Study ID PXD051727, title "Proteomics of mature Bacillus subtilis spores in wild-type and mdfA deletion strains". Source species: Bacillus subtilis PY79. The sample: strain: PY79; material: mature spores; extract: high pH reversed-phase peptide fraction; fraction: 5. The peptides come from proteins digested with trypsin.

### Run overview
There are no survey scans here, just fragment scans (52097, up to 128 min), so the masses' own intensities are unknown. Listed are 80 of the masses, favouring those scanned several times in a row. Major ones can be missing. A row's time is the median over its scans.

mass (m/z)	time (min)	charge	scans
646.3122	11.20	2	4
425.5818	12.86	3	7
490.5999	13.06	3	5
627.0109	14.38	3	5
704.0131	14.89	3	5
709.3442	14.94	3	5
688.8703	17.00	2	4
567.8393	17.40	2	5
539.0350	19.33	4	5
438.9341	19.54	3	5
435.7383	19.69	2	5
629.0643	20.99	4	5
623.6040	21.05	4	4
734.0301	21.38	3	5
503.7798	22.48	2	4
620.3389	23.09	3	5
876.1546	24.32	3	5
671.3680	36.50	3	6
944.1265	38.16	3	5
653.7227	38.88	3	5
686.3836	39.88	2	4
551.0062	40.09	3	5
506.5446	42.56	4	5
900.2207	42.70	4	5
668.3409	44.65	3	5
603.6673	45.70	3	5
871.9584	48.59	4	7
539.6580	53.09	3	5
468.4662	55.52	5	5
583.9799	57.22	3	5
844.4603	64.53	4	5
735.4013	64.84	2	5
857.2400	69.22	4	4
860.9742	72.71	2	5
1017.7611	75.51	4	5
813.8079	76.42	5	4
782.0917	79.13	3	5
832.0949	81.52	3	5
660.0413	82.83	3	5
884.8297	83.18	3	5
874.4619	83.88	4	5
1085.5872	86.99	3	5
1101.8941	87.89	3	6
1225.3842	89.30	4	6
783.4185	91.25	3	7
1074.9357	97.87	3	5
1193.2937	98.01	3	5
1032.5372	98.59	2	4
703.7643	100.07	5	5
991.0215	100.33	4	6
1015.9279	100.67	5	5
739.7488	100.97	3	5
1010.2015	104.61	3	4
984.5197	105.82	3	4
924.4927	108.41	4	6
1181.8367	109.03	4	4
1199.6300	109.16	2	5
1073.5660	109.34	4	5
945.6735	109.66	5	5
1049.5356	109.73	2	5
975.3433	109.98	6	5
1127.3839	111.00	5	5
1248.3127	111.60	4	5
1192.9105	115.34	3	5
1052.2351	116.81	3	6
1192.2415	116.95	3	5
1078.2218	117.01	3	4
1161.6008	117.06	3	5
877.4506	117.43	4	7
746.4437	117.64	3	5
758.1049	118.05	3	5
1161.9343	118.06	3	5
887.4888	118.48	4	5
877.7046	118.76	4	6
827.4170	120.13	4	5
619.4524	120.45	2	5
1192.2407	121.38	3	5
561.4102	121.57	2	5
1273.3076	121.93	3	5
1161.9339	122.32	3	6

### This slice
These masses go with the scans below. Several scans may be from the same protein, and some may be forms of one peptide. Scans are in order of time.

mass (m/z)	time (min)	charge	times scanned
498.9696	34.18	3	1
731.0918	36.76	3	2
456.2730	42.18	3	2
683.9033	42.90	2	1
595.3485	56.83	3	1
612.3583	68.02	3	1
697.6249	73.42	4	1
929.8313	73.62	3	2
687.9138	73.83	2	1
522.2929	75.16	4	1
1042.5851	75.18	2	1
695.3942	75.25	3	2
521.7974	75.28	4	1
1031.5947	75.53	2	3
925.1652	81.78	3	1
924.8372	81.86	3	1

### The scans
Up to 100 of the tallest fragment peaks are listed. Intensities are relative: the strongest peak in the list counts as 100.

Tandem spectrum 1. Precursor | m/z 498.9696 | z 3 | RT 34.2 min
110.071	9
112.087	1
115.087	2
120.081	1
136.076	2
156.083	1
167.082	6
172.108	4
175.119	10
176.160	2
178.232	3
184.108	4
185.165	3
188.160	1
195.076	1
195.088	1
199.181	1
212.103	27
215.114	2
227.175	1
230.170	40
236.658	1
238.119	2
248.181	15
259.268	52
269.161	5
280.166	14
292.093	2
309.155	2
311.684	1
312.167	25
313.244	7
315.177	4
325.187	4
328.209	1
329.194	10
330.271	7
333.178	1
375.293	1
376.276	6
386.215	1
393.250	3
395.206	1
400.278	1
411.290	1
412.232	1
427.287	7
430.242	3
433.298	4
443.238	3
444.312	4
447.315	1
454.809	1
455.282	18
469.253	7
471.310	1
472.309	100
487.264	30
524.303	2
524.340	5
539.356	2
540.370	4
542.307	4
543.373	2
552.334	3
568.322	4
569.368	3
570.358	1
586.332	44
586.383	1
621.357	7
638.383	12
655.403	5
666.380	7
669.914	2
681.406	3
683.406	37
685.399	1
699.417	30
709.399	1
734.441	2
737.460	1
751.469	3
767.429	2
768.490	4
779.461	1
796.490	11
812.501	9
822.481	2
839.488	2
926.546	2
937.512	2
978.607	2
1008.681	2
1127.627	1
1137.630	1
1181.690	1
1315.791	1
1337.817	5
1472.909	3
Ion assignments: y1 at 175.119, y3 at 329.194, y4 at 430.242, y5 at 487.264, y6 at 586.332, y7 at 699.417, y8 at 812.501, y9 at 926.546, b2 at 472.309, b2(2+) at 236.658, b3 at 569.368, b4 at 683.406, b5 at 796.490, y2-NH3 at 215.114, y3-NH3 at 312.167, y4-H2O at 412.232, y5-H2O at 469.253, y6-H2O at 568.322, y7-H2O at 681.406, b3-NH3 at 552.334, b4-NH3 at 666.380, b5-NH3 at 779.461, a1 at 330.271, a2 at 444.312, a5 at 768.490, internal-NP-CO at 184.108, internal-II-CO at 199.181, internal-NP at 212.103, internal-II at 227.175, internal-PNI at 325.187, immonium R-NH3 at 112.087, cleaved tag at 230.170
Hits: {"K[+229.1629]NPNIIVGTPGR": 0.98}

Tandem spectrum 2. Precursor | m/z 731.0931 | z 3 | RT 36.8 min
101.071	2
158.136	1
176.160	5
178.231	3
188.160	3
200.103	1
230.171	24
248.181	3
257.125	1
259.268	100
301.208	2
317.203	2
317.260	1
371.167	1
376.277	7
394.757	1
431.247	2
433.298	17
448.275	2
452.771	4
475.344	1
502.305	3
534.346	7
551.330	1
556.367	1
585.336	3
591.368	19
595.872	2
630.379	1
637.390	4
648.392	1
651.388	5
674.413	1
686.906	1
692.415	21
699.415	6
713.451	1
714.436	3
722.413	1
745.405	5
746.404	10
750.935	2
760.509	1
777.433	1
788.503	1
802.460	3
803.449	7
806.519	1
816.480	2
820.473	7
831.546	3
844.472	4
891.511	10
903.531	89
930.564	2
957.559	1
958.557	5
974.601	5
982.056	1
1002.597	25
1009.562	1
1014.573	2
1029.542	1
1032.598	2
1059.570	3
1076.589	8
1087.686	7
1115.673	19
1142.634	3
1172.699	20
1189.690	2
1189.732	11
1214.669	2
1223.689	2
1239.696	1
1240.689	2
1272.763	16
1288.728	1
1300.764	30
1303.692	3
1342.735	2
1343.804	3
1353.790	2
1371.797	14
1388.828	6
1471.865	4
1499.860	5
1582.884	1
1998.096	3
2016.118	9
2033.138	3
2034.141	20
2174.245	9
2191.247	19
Ion assignments: y1 at 376.277, y2 at 433.298, y3 at 534.346, y4 at 591.368, y5 at 692.415, y6 at 820.473, y7 at 891.511, y9 at 1076.589, b1 at 317.203, b2 at 431.247, b3 at 788.503, b3(2+) at 394.757, b4 at 903.531, b5 at 1002.597, b7 at 1172.699, b8 at 1300.764, b9 at 1371.797, b10 at 1499.860, y6-H2O at 802.460, y6-NH3 at 803.449, y9-NH3 at 1059.570, b9-H2O at 1353.790, b11-H2O at 1582.884, a3 at 760.509, a5 at 974.601, a8 at 1272.763, a9 at 1343.804, a10 at 1471.865, internal-QA at 200.103, internal-GQA at 257.125, immonium Q at 101.071, cleaved tag at 230.171
Hits: {"[+229.1629]-SNK[+229.1629]DVIGQAQTGTGK[+229.1629]": 0.99}

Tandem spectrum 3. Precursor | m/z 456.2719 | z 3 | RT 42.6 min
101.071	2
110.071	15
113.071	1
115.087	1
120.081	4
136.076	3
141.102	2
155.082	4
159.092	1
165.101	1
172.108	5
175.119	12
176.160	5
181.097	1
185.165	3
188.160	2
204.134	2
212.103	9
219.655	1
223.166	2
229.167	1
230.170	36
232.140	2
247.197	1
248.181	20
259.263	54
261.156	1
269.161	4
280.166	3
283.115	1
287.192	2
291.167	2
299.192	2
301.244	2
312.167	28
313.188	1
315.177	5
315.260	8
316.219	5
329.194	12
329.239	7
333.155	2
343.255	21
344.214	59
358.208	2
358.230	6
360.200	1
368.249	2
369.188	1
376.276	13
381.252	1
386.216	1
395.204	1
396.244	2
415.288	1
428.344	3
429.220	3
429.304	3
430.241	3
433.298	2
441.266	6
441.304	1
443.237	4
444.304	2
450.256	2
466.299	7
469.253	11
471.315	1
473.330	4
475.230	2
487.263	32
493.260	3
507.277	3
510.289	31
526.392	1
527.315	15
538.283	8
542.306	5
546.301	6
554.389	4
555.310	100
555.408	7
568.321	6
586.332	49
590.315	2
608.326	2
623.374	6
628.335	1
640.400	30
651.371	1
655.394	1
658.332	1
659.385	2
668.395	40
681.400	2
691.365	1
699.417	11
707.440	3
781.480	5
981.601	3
Against scan 1, the neutral mass is about 128.09 Da lighter. The peaks in common include scan 1's y1, y3, y4, y5, y6 and y7. Shifted by that mass: scan 1's b2 to 344.214 (b1 here), b3 to 441.266 (b2 here), b4 to 555.310 (b3 here), b5 to 668.395 (b4 here).
Ion assignments: y1 at 175.119, y2 at 232.140, y3 at 329.194, y3(2+) at 165.101, y4 at 430.241, y5 at 487.263, y6 at 586.332, y7 at 699.417, b1 at 344.214, b2 at 441.266, b3 at 555.310, b4 at 668.395, b5 at 781.480, y3-NH3 at 312.167, y5-H2O at 469.253, y6-H2O at 568.321, y7-H2O at 681.400, b3-NH3 at 538.283, b4-NH3 at 651.371, a1 at 316.219, a3 at 527.315, a4 at 640.400, internal-PG at 155.082, internal-PN at 212.103, cleaved tag at 230.170
Hits: {"[+229.1629]-NPNIIVGTPGR": 0.99}

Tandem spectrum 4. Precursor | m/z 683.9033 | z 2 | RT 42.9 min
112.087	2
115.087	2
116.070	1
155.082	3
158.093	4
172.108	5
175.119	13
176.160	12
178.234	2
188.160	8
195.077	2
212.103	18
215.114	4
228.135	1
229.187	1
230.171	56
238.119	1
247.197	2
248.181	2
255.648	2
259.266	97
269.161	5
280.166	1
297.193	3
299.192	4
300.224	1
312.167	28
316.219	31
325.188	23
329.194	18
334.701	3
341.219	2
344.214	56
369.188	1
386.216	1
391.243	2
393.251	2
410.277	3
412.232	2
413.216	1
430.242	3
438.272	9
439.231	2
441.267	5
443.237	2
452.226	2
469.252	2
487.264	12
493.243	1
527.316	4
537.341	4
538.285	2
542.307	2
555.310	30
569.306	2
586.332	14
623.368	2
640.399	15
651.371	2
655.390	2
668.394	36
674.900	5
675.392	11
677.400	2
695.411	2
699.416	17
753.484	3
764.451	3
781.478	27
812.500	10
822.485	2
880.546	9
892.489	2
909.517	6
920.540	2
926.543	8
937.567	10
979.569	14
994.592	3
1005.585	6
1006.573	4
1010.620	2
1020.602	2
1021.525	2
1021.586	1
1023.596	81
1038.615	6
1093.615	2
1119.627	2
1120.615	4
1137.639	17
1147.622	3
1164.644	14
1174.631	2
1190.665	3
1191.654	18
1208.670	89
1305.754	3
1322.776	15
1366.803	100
Same neutral mass as scan 3, at another charge and at about the same time. The peaks in common include that scan's b4, b5, y1, y3, y4, y5, y6 and y7.
Ion assignments: y1 at 175.119, y3 at 329.194, y4 at 430.242, y5 at 487.264, y6 at 586.332, y7 at 699.416, y8 at 812.500, y9 at 926.543, y10 at 1023.596, b1 at 344.214, b2 at 441.267, b3 at 555.310, b4 at 668.394, b5 at 781.478, b6 at 880.546, b7 at 937.567, b8 at 1038.615, y1-NH3 at 158.093, y2-NH3 at 215.114, y3-NH3 at 312.167, y4-H2O at 412.232, y4-NH3 at 413.216, y5-H2O at 469.252, y6-NH3 at 569.306, y9-NH3 at 909.517, y10-H2O at 1005.585, y10-NH3 at 1006.573, b3-NH3 at 538.285, b4-NH3 at 651.371, b5-NH3 at 764.451, b7-NH3 at 920.540, b8-H2O at 1020.602, b8-NH3 at 1021.586, a1 at 316.219, a3 at 527.316, a4 at 640.399, a5 at 753.484, a8 at 1010.620, parent-H2O(2+) at 674.900, parent-NH3(2+) at 675.392, parent at 1366.803, internal-PG at 155.082, internal-PN at 212.103, internal-NI at 228.135, internal-PNI at 325.188, internal-NII at 341.219, internal-PNII at 438.272, internal-PNIIV at 537.341, immonium R-NH3 at 112.087, cleaved tag at 230.171
Hits: {"[+229.1629]-NPNIIVGTPGR": 0.99}

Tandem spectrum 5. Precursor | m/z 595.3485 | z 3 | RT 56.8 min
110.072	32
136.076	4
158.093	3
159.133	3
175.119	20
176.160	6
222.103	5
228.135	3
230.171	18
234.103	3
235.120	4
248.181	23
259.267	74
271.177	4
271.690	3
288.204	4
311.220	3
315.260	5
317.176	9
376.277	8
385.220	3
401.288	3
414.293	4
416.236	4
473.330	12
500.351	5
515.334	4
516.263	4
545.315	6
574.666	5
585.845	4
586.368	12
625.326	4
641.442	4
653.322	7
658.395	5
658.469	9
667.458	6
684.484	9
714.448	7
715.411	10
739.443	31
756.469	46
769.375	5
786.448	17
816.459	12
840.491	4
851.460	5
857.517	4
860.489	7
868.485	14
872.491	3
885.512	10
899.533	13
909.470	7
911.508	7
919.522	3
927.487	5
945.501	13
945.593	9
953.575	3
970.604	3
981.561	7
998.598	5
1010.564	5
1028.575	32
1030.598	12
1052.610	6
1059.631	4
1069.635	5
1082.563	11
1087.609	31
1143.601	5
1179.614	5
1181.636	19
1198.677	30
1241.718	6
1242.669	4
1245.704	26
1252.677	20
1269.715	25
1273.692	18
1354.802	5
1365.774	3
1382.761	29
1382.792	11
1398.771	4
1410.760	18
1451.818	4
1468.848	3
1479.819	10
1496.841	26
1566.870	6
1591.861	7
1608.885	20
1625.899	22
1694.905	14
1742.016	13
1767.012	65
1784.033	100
Ion assignments: y1 at 175.119, y2 at 288.204, y4 at 515.334, y5 at 586.368, y6 at 715.411, y7 at 786.448, y8 at 899.533, y9 at 1028.575, y10 at 1143.601, y11 at 1242.669, y12 at 1398.771, b2(2+) at 271.690, b3 at 641.442, b4 at 756.469, b5 at 885.512, b6 at 998.598, b7 at 1069.635, b8 at 1198.677, b9 at 1269.715, b10 at 1382.792, b11 at 1496.841, y1-NH3 at 158.093, y2-NH3 at 271.177, y3-NH3 at 385.220, y9-H2O at 1010.564, b4-NH3 at 739.443, b5-NH3 at 868.485, b6-NH3 at 981.561, b7-NH3 at 1052.610, b9-NH3 at 1252.677, b10-NH3 at 1365.774, b11-NH3 at 1479.819, a5 at 857.517, a6 at 970.604, a9 at 1241.718, a10 at 1354.802, a11 at 1468.848, parent at 1784.033, cleaved tag at 230.171
Hits: {"[+229.1629]-RRVDELAEALNLR": 0.99}

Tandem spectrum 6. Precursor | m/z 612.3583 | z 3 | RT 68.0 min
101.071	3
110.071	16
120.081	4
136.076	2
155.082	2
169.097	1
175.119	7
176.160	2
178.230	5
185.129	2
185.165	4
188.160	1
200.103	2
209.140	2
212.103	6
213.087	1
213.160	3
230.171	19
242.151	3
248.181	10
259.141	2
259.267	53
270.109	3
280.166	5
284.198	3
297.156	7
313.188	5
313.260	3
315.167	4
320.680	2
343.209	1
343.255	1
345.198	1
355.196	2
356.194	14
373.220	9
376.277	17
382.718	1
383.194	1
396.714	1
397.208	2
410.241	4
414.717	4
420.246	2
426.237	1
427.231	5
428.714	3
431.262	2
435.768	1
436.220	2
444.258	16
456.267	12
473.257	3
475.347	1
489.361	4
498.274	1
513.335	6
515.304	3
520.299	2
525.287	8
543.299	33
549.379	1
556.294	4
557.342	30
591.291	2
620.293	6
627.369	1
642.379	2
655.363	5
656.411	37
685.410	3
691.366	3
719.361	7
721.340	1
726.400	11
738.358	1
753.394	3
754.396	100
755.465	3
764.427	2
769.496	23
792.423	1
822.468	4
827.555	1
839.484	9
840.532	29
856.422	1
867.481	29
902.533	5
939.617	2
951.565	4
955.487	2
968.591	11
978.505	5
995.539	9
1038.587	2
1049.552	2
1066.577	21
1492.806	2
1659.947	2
Ion assignments: y1 at 175.119, y3 at 373.220, y4 at 444.258, y5 at 557.342, y6 at 656.411, y7 at 769.496, y8 at 840.532, y9 at 968.591, b2 at 456.267, b3 at 543.299, b5 at 754.396, b6 at 867.481, b7 at 995.539, b8 at 1066.577, y2-NH3 at 259.141, y3-NH3 at 356.194, y4-NH3 at 427.231, y9-NH3 at 951.565, b3-H2O at 525.287, b7-NH3 at 978.505, b8-NH3 at 1049.552, a3 at 515.304, a5 at 726.400, a6 at 839.484, a8 at 1038.587, internal-AP at 169.097, internal-AI at 185.129, internal-IV-CO at 185.165, internal-QA at 200.103, internal-PN at 212.103, internal-IV at 213.160, internal-IQ at 242.151, internal-AIV at 284.198, internal-IQA at 313.188, immonium Q at 101.071, cleaved tag at 230.171
Hits: {"[+229.1629]-PESPNIQAIVIAPTR": 0.99}

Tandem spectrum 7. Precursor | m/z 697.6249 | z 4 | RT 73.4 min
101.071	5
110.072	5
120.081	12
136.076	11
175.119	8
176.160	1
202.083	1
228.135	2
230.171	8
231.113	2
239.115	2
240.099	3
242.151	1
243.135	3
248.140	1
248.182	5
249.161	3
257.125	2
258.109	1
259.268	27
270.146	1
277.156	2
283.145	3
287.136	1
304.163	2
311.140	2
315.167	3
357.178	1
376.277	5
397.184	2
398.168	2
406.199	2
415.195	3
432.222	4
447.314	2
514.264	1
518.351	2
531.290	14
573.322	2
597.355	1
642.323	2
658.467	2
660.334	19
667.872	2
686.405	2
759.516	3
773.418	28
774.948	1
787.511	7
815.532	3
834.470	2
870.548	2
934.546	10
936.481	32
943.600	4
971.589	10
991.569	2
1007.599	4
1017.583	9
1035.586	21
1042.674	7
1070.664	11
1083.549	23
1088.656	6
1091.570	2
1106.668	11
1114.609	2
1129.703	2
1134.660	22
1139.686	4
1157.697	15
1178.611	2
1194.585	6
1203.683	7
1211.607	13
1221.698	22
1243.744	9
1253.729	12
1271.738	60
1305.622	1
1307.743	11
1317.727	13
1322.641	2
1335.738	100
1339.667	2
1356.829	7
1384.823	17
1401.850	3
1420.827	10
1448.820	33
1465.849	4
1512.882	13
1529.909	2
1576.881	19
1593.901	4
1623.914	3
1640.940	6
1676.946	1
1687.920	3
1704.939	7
Ion assignments: y1 at 175.119, y2 at 304.163, y3 at 432.222, y4 at 531.290, y5 at 660.334, y6 at 773.418, y7 at 936.481, y8 at 1083.549, y9 at 1211.607, y10 at 1339.667, b2 at 658.467, b3 at 787.511, b4 at 934.546, b5 at 1035.586, b6 at 1134.660, b7 at 1221.698, b8 at 1335.738, b9 at 1448.820, b10 at 1576.881, b11 at 1704.939, y2-NH3 at 287.136, y3-NH3 at 415.195, y4-NH3 at 514.264, y5-H2O at 642.323, y9-NH3 at 1194.585, y10-NH3 at 1322.641, b4-CH4SO at 870.548, b5-CH4SO at 971.589, b5-H2O at 1017.583, b6-CH4SO at 1070.664, b7-CH4SO at 1157.697, b7-H2O at 1203.683, b8-CH4SO at 1271.738, b8-H2O at 1317.727, b9-CH4SO at 1384.823, b10-CH4SO at 1512.882, b11-CH4SO at 1640.940, b11-NH3 at 1687.920, a3 at 759.516, a5 at 1007.599, a6 at 1106.668, a8 at 1307.743, a9 at 1420.827, a11 at 1676.946, internal-SN at 202.083, internal-NI at 228.135, internal-QE-H2O at 240.099, internal-IQ at 242.151, internal-LE at 243.135, internal-YL-CO at 249.161, internal-QQ at 257.125, internal-QE at 258.109, internal-YL at 277.156, internal-FY-CO at 283.145, internal-FY at 311.140, internal-SNI at 315.167, internal-EVQ at 357.178, internal-YLE at 406.199, immonium Q at 101.071, immonium F at 120.081, immonium Y at 136.076, cleaved tag at 230.171
Hits: {"[+229.1629]-AK[+229.1629]EM[+15.9949]TVSNIQQFYLEVQER": 0.99}

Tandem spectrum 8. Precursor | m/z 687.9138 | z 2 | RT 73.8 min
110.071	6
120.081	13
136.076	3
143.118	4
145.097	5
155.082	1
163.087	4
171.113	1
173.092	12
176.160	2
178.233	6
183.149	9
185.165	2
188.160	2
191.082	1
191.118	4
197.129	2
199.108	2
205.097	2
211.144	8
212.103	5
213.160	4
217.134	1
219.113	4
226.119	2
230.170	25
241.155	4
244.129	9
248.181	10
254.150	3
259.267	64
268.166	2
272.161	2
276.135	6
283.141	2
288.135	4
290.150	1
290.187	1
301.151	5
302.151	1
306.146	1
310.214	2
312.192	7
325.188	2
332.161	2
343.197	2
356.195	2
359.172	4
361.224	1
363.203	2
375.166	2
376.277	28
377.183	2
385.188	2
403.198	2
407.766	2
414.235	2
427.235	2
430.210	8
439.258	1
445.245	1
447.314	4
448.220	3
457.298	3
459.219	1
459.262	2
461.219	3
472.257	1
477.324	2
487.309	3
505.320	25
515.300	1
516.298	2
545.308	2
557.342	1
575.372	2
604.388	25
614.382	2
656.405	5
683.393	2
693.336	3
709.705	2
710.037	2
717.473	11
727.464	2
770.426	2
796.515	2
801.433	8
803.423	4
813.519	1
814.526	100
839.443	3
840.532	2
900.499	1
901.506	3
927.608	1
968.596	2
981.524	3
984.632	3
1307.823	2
Ion assignments: y1 at 376.277, y2 at 505.320, y3 at 604.388, y4 at 717.473, y5 at 814.526, y5(2+) at 407.766, y6 at 927.608, y7 at 984.632, b2 at 173.092, b3 at 244.129, b5 at 448.220, y2-H2O at 487.309, y5-H2O at 796.515, b2-H2O at 155.082, b3-H2O at 226.119, b5-H2O at 430.210, a2 at 145.097, internal-GI-CO at 143.118, internal-GI at 171.113, internal-IP-CO at 183.149, internal-LV-CO at 185.165, internal-AF-CO at 191.118, internal-FG at 205.097, internal-IP at 211.144, internal-LV at 213.160, internal-AF at 219.113, internal-GIP at 268.166, internal-AFG at 276.135, internal-AAF at 290.150, internal-PLV at 310.214, internal-PLVE at 439.258, immonium F at 120.081, cleaved tag at 230.170
Hits: {"TAAFGIPLVEK[+229.1629]": 0.99}

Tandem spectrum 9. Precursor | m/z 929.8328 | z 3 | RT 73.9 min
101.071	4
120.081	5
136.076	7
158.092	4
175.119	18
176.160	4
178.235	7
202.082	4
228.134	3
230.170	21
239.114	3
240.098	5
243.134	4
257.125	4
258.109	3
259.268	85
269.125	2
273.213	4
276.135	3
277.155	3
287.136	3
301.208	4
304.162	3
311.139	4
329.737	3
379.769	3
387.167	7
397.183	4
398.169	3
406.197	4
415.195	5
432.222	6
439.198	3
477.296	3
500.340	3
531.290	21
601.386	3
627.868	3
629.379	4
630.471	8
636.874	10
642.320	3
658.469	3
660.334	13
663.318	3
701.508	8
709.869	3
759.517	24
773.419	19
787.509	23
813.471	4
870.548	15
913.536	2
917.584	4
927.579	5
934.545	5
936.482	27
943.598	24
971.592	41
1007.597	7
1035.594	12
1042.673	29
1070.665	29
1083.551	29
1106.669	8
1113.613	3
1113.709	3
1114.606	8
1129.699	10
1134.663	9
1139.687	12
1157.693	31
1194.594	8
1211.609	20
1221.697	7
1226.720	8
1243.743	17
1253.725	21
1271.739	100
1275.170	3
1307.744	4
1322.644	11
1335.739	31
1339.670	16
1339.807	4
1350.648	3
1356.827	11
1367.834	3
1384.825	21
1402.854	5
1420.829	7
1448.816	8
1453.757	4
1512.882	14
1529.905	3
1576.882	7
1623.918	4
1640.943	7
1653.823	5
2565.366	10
The same neutral mass as scan 7, at another charge and at about the same time. Recurring here: scan 7's y3, y4, y5, y6, y7, y8, y9 and y10.
Ion assignments: y1 at 175.119, y2 at 304.162, y3 at 432.222, y4 at 531.290, y5 at 660.334, y6 at 773.419, y7 at 936.482, y8 at 1083.551, y9 at 1211.609, y10 at 1339.670, y13 at 1653.823, b1 at 301.208, b2 at 658.469, b2(2+) at 329.737, b3 at 787.509, b4 at 934.545, b5 at 1035.594, b6 at 1134.663, b7 at 1221.697, b8 at 1335.739, b9 at 1448.816, b10 at 1576.882, y1-NH3 at 158.092, y2-NH3 at 287.136, y3-NH3 at 415.195, y5-H2O at 642.320, y9-NH3 at 1194.594, y10-NH3 at 1322.644, b4-CH4SO at 870.548, b5-CH4SO at 971.592, b6-CH4SO at 1070.665, b7-CH4SO at 1157.693, b8-CH4SO at 1271.739, b9-CH4SO at 1384.825, b10-CH4SO at 1512.882, b11-CH4SO at 1640.943, a1 at 273.213, a2 at 630.471, a3 at 759.517, a5 at 1007.597, a6 at 1106.669, a8 at 1307.744, a9 at 1420.829, internal-YLE at 406.197, internal-QFY at 439.198, immonium Q at 101.071, immonium F at 120.081, immonium Y at 136.076, cleaved tag at 230.170
Hits: {"[+229.1629]-AK[+229.1629]EM[+15.9949]TVSNIQQFYLEVQER": 0.99}

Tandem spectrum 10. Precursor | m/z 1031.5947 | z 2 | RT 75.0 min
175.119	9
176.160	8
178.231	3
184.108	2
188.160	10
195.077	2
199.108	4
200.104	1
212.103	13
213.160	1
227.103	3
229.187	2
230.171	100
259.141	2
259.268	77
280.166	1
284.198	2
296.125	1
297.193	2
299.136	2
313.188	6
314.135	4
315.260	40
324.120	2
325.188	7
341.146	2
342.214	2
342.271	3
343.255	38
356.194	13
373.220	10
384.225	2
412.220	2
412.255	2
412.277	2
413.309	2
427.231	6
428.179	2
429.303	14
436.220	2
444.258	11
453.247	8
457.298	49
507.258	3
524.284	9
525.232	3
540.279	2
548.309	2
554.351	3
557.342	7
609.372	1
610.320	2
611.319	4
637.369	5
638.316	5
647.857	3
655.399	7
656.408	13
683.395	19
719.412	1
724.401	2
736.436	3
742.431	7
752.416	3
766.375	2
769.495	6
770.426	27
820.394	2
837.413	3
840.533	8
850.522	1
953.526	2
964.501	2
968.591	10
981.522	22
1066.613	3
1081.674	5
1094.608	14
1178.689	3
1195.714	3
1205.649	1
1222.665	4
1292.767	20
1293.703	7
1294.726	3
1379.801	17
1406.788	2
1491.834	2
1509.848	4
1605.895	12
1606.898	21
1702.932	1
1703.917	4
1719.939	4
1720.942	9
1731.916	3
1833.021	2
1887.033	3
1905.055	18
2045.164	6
Compared with scan 6, the neutral mass is about 227.12 Da heavier. Shared peaks include that scan's y1, y3, y4, y5, y6, y7, y8 and y9. Moved by the same mass: that scan's b2 to 683.395 (b4 here), b3 to 770.426 (b5 here), b5 to 981.522 (b7 here), b6 to 1094.608 (b8 here), b7 to 1222.665 (b9 here).
Ion assignments: y1 at 175.119, y3 at 373.220, y4 at 444.258, y5 at 557.342, y6 at 656.408, y7 at 769.495, y8 at 840.533, y9 at 968.591, y10 at 1081.674, y11 at 1195.714, y12 at 1292.767, y13 at 1379.801, y15 at 1605.895, y16 at 1719.939, b1 at 343.255, b2 at 457.298, b3 at 554.351, b4 at 683.395, b5 at 770.426, b7 at 981.522, b8 at 1094.608, b9 at 1222.665, b10 at 1293.703, b11 at 1406.788, y2-NH3 at 259.141, y3-NH3 at 356.194, y4-NH3 at 427.231, y8-NH3(2+) at 412.255, y11-NH3 at 1178.689, b5-H2O at 752.416, b7-NH3 at 964.501, b9-NH3 at 1205.649, a1 at 315.260, a2 at 429.303, a4 at 655.399, a5 at 742.431, a7 at 953.526, a8 at 1066.613, internal-NP-CO at 184.108, internal-PT at 199.108, internal-QA at 200.104, internal-NP at 212.103, internal-IV at 213.160, internal-PE at 227.103, internal-AIV at 284.198, internal-PES-H2O at 296.125, internal-SPN at 299.136, internal-IQA at 313.188, internal-PES at 314.135, internal-PNI at 325.188, internal-NPE at 341.146, internal-SPNI at 412.220, internal-NPES at 428.179, internal-PNIQ at 453.247, internal-PNIQA at 524.284, internal-PESPN at 525.232, internal-PNIQAI at 637.369, internal-PESPNI at 638.316, cleaved tag at 230.171, y15+i at 1606.898
Hits: {"[+229.1629]-INPESPNIQAIVIAPTR": 0.99}

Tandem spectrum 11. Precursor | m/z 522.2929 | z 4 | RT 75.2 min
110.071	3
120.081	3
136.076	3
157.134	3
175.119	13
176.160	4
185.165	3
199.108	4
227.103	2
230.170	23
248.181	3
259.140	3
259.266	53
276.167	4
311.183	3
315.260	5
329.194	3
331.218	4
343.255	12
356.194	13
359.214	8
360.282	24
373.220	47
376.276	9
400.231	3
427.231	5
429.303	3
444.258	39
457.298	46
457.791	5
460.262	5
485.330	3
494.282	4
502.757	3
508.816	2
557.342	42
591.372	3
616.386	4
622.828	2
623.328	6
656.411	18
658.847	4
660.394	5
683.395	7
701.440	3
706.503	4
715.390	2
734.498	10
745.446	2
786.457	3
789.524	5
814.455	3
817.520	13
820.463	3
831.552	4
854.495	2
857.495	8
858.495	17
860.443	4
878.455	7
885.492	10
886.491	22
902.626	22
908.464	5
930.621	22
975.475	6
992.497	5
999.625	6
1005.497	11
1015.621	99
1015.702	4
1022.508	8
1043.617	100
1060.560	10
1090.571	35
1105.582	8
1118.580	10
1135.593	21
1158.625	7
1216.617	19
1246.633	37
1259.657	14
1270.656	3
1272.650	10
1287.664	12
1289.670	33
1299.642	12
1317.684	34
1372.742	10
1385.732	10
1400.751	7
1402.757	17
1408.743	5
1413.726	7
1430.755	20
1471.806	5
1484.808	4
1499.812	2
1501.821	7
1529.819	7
Relative to scan 10, this peptide measures about 23.97 Da heavier. Shared peaks include scan 10's b1, b2, y1, y3, y4, y5 and y6. Moved by the same mass: that scan's b9 to 1246.633, b11 to 1430.755.
Ion assignments: y1 at 175.119, y2 at 276.167, y3 at 373.220, y4 at 444.258, y5 at 557.342, y6 at 656.411, b1 at 343.255, b2 at 457.298, b9 at 1246.633, b11 at 1430.755, b12 at 1529.819, y2-NH3 at 259.140, y3-NH3 at 356.194, y4-NH3 at 427.231, b10-H2O at 1299.642, b11-NH3 at 1413.726, a1 at 315.260, a2 at 429.303, a11 at 1402.757, a12 at 1501.821, cleaved tag at 230.170
Hits: {"[+229.1629]-INPESPNIQAIVIAPTR with an aluminium ion in place of three protons (+23.958 Da) (unlocalised)": 0.90}

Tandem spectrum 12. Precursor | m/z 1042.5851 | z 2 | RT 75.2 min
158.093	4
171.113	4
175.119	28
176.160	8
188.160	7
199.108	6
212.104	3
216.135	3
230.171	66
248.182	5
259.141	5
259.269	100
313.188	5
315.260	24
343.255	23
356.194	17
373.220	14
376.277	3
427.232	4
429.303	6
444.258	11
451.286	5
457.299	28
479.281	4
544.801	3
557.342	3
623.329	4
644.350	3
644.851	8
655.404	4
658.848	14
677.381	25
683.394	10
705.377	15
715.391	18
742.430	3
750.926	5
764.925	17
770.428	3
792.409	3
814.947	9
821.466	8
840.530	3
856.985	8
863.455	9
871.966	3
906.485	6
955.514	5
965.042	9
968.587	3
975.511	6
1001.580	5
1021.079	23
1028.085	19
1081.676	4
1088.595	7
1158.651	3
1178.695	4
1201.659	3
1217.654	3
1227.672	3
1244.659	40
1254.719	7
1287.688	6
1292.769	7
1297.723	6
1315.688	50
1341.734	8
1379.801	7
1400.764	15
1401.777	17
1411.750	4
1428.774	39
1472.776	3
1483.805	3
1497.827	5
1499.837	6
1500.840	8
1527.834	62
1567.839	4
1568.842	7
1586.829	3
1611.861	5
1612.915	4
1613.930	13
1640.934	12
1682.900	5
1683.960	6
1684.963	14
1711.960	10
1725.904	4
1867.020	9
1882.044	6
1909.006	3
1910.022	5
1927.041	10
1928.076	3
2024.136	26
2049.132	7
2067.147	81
Against scan 10, this peptide measures about 21.98 Da heavier. The peaks in common include that scan's y3, y4, y5, y8, y9, y10, y12 and y13. Moved by the same mass: that scan's b4 to 705.377, b5 to 792.409, b9 to 1244.659, b10 to 1315.688, b11 to 1428.774.
Ion assignments: y1 at 175.119, y3 at 373.220, y4 at 444.258, y5 at 557.342, y8 at 840.530, y9 at 968.587, y10 at 1081.676, y12 at 1292.769, y13 at 1379.801, b1 at 343.255, b2 at 457.299, b4 at 705.377, b5 at 792.409, b9 at 1244.659, b10 at 1315.688, b11 at 1428.774, b12 at 1527.834, b13 at 1640.934, b14 at 1711.960, y1-NH3 at 158.093, y2-NH3 at 259.141, y3-NH3 at 356.194, y4-NH3 at 427.232, y11-NH3 at 1178.695, b11-NH3 at 1411.750, a1 at 315.260, a2 at 429.303, a4 at 677.381, a10 at 1287.688, a12 at 1499.837, a14 at 1683.960, internal-IQA at 313.188, cleaved tag at 230.171, a12+i at 1500.840
Hits: {"[+229.1629]-INPESPNIQAIVIAPTR + a sodium ion in place of a proton (+21.982 Da) (site open)": 0.90}

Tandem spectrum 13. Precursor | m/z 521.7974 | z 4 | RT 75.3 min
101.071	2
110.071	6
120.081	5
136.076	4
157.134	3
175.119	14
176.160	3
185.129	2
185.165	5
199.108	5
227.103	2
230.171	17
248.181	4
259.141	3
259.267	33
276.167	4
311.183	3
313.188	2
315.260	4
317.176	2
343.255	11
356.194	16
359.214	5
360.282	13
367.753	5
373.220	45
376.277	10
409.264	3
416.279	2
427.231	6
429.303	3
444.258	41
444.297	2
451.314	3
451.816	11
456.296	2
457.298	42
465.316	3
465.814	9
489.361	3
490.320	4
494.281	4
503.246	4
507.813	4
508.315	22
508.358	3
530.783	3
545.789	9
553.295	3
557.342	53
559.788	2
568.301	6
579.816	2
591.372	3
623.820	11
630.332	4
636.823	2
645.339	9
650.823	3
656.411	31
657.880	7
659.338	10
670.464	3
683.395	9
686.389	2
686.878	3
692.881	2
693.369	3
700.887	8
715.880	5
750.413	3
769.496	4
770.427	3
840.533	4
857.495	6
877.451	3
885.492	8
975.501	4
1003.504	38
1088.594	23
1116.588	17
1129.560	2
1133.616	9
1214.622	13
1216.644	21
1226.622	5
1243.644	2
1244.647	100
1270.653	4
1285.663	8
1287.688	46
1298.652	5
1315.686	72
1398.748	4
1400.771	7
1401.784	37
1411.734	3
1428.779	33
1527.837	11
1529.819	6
Same neutral mass and time as scan 12, whose b9, b10, b11, b12, y3, y4, y5 and y8 are here too. So it is probably the same peptide, though this scan can't settle it alone.
Ion assignments: nothing assigned
Hits: not identified

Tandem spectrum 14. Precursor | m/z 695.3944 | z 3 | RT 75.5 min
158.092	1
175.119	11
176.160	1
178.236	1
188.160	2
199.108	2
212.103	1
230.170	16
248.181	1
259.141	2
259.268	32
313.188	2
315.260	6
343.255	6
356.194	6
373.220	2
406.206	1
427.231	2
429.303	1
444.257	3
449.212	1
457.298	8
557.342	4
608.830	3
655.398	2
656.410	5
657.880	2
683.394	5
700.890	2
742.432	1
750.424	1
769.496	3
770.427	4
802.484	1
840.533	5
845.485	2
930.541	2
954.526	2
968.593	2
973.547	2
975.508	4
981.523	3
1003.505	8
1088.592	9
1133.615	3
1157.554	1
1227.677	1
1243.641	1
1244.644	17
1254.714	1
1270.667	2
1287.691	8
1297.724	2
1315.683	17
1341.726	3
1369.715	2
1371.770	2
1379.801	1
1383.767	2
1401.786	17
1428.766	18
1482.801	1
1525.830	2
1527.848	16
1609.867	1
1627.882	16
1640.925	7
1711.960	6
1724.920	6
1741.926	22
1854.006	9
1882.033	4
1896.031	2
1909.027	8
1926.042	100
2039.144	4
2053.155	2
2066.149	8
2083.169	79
The same neutral mass and time as scan 12, whose b13, b14, y3, y4, y5, y8, y9 and y13 recur. So it is probably the same peptide, though this scan can't settle it alone.
Ion assignments: nothing assigned
Hits: unidentified

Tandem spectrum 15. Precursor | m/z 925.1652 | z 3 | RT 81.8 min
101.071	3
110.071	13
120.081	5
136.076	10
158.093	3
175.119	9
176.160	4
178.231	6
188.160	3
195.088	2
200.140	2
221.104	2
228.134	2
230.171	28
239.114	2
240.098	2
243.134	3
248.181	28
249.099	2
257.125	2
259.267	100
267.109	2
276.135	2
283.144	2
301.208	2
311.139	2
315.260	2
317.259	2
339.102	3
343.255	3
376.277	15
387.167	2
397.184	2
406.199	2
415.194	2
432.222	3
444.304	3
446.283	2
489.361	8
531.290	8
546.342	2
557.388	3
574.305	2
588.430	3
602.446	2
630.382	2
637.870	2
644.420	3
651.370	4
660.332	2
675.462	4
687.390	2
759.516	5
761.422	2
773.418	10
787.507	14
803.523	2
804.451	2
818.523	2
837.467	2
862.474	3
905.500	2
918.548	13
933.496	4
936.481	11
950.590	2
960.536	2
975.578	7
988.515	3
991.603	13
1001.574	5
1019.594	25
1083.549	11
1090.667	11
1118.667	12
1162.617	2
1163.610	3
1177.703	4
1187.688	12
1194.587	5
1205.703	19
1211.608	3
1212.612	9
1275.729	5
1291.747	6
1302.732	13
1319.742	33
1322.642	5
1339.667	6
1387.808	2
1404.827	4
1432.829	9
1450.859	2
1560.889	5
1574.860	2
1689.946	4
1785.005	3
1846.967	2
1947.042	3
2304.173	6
Ion assignments: y1 at 175.119, y3 at 432.222, y4 at 531.290, y5 at 660.332, y6 at 773.418, y7 at 936.481, y8 at 1083.549, y9 at 1211.608, y10 at 1339.667, b1 at 301.208, b3 at 787.507, b4 at 918.548, b5 at 1019.594, b6 at 1118.667, b7 at 1205.703, b8 at 1319.742, b9 at 1432.829, b10 at 1560.889, y1-NH3 at 158.093, y3-NH3 at 415.194, y9-NH3 at 1194.587, y10-NH3 at 1322.642, b7-H2O at 1187.688, b8-H2O(2+) at 651.370, a3 at 759.516, a5 at 991.603, a6 at 1090.667, a7 at 1177.703, a8 at 1291.747, a9 at 1404.827, internal-NI-CO at 200.140, internal-NI at 228.134, internal-LE at 243.134, internal-QQ at 257.125, internal-QF at 276.135, internal-FY-CO at 283.144, internal-FY at 311.139, internal-YLE at 406.199, immonium Q at 101.071, immonium F at 120.081, immonium Y at 136.076, cleaved tag at 230.171, y9+i at 1212.612
Hits: {"[+229.1629]-AK[+229.1629]EMTVSNIQQFYLEVQER at M+2": 0.99}

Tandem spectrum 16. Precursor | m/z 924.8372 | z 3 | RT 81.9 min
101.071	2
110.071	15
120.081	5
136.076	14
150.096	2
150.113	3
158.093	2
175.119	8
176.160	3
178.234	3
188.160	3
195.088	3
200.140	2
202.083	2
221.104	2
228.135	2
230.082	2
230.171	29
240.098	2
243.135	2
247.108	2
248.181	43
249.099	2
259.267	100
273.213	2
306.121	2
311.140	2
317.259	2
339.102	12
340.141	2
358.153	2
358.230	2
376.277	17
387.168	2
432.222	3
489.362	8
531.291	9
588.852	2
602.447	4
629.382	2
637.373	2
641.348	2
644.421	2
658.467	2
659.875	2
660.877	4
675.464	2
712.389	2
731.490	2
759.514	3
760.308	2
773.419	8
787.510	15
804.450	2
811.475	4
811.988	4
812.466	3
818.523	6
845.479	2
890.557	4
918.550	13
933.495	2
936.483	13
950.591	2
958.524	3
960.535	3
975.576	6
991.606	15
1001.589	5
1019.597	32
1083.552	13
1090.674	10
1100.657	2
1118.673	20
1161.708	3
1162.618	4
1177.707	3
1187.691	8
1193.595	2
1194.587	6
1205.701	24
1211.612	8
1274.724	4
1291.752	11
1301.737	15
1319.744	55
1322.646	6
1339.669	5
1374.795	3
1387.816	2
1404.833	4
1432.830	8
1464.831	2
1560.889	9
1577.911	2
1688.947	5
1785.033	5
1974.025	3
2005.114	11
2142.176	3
Ion assignments: y1 at 175.119, y3 at 432.222, y4 at 531.291, y6 at 773.419, y7 at 936.483, y8 at 1083.552, y9 at 1211.612, y10 at 1339.669, b2 at 658.467, b3 at 787.510, b4 at 918.550, b5 at 1019.597, b6 at 1118.673, b7 at 1205.701, b8 at 1319.744, b9 at 1432.830, b10 at 1560.889, b11 at 1688.947, y1-NH3 at 158.093, y9-H2O at 1193.595, y9-NH3 at 1194.587, y10-NH3 at 1322.646, b5-H2O at 1001.589, b6-H2O at 1100.657, b7-H2O at 1187.691, b8-H2O at 1301.737, a1 at 273.213, a3 at 759.514, a4 at 890.557, a5 at 991.606, a6 at 1090.674, a7 at 1177.707, a8 at 1291.752, a9 at 1404.833, internal-NI-CO at 200.140, internal-SN at 202.083, internal-NI at 228.135, internal-LE at 243.135, internal-FY at 311.140, immonium Q at 101.071, immonium F at 120.081, immonium Y at 136.076, cleaved tag at 230.171
Hits: {"[+229.1629]-AK[+229.1629]EMTVSNIQQFYLEVQER at M+1": 0.99}

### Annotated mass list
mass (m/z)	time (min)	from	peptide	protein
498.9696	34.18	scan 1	K[+229.1629]NPNIIVGTPGR	cshA
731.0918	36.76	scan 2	[+229.1629]-SNK[+229.1629]DVIGQAQTGTGK[+229.1629]	cshA
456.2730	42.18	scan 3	[+229.1629]-NPNIIVGTPGR	cshA
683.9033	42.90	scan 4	[+229.1629]-NPNIIVGTPGR	cshA
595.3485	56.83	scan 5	[+229.1629]-RRVDELAEALNLR	cshA
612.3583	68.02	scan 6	[+229.1629]-PESPNIQAIVIAPTR	cshA
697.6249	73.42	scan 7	[+229.1629]-AK[+229.1629]EM[+15.9949]TVSNIQQFYLEVQER	cshA
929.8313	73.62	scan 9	[+229.1629]-AK[+229.1629]EM[+15.9949]TVSNIQQFYLEVQER	cshA
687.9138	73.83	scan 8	TAAFGIPLVEK[+229.1629]	cshA
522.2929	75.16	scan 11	[+229.1629]-INPESPNIQAIVIAPTR, carrying an aluminium ion in place of three protons (+23.958 Da) at an undetermined site	cshA
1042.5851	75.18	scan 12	[+229.1629]-INPESPNIQAIVIAPTR + a sodium ion in place of a proton (+21.982 Da) (site open)	cshA
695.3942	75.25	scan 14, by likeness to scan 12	[+229.1629]-INPESPNIQAIVIAPTR with a sodium ion in place of a proton (+21.982 Da) (unlocalised)	cshA
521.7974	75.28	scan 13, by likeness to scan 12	[+229.1629]-INPESPNIQAIVIAPTR, carrying a sodium ion in place of a proton (+21.982 Da) at an undetermined site	cshA
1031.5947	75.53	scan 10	[+229.1629]-INPESPNIQAIVIAPTR	cshA
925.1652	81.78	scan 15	[+229.1629]-AK[+229.1629]EMTVSNIQQFYLEVQER at M+2	cshA
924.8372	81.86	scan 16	[+229.1629]-AK[+229.1629]EMTVSNIQQFYLEVQER at M+1	cshA

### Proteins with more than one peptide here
- Scans 1, 2, 3, 4, 5, 6, 7, 8, 9, 10, 11, 12, 15 and 16: 8 peptides of DEAD-box ATP-dependent RNA helicase CshA (cshA, P96614). These scans cover residues 39-81, 120-131, 208-226 and 252-264 of its 494 residues.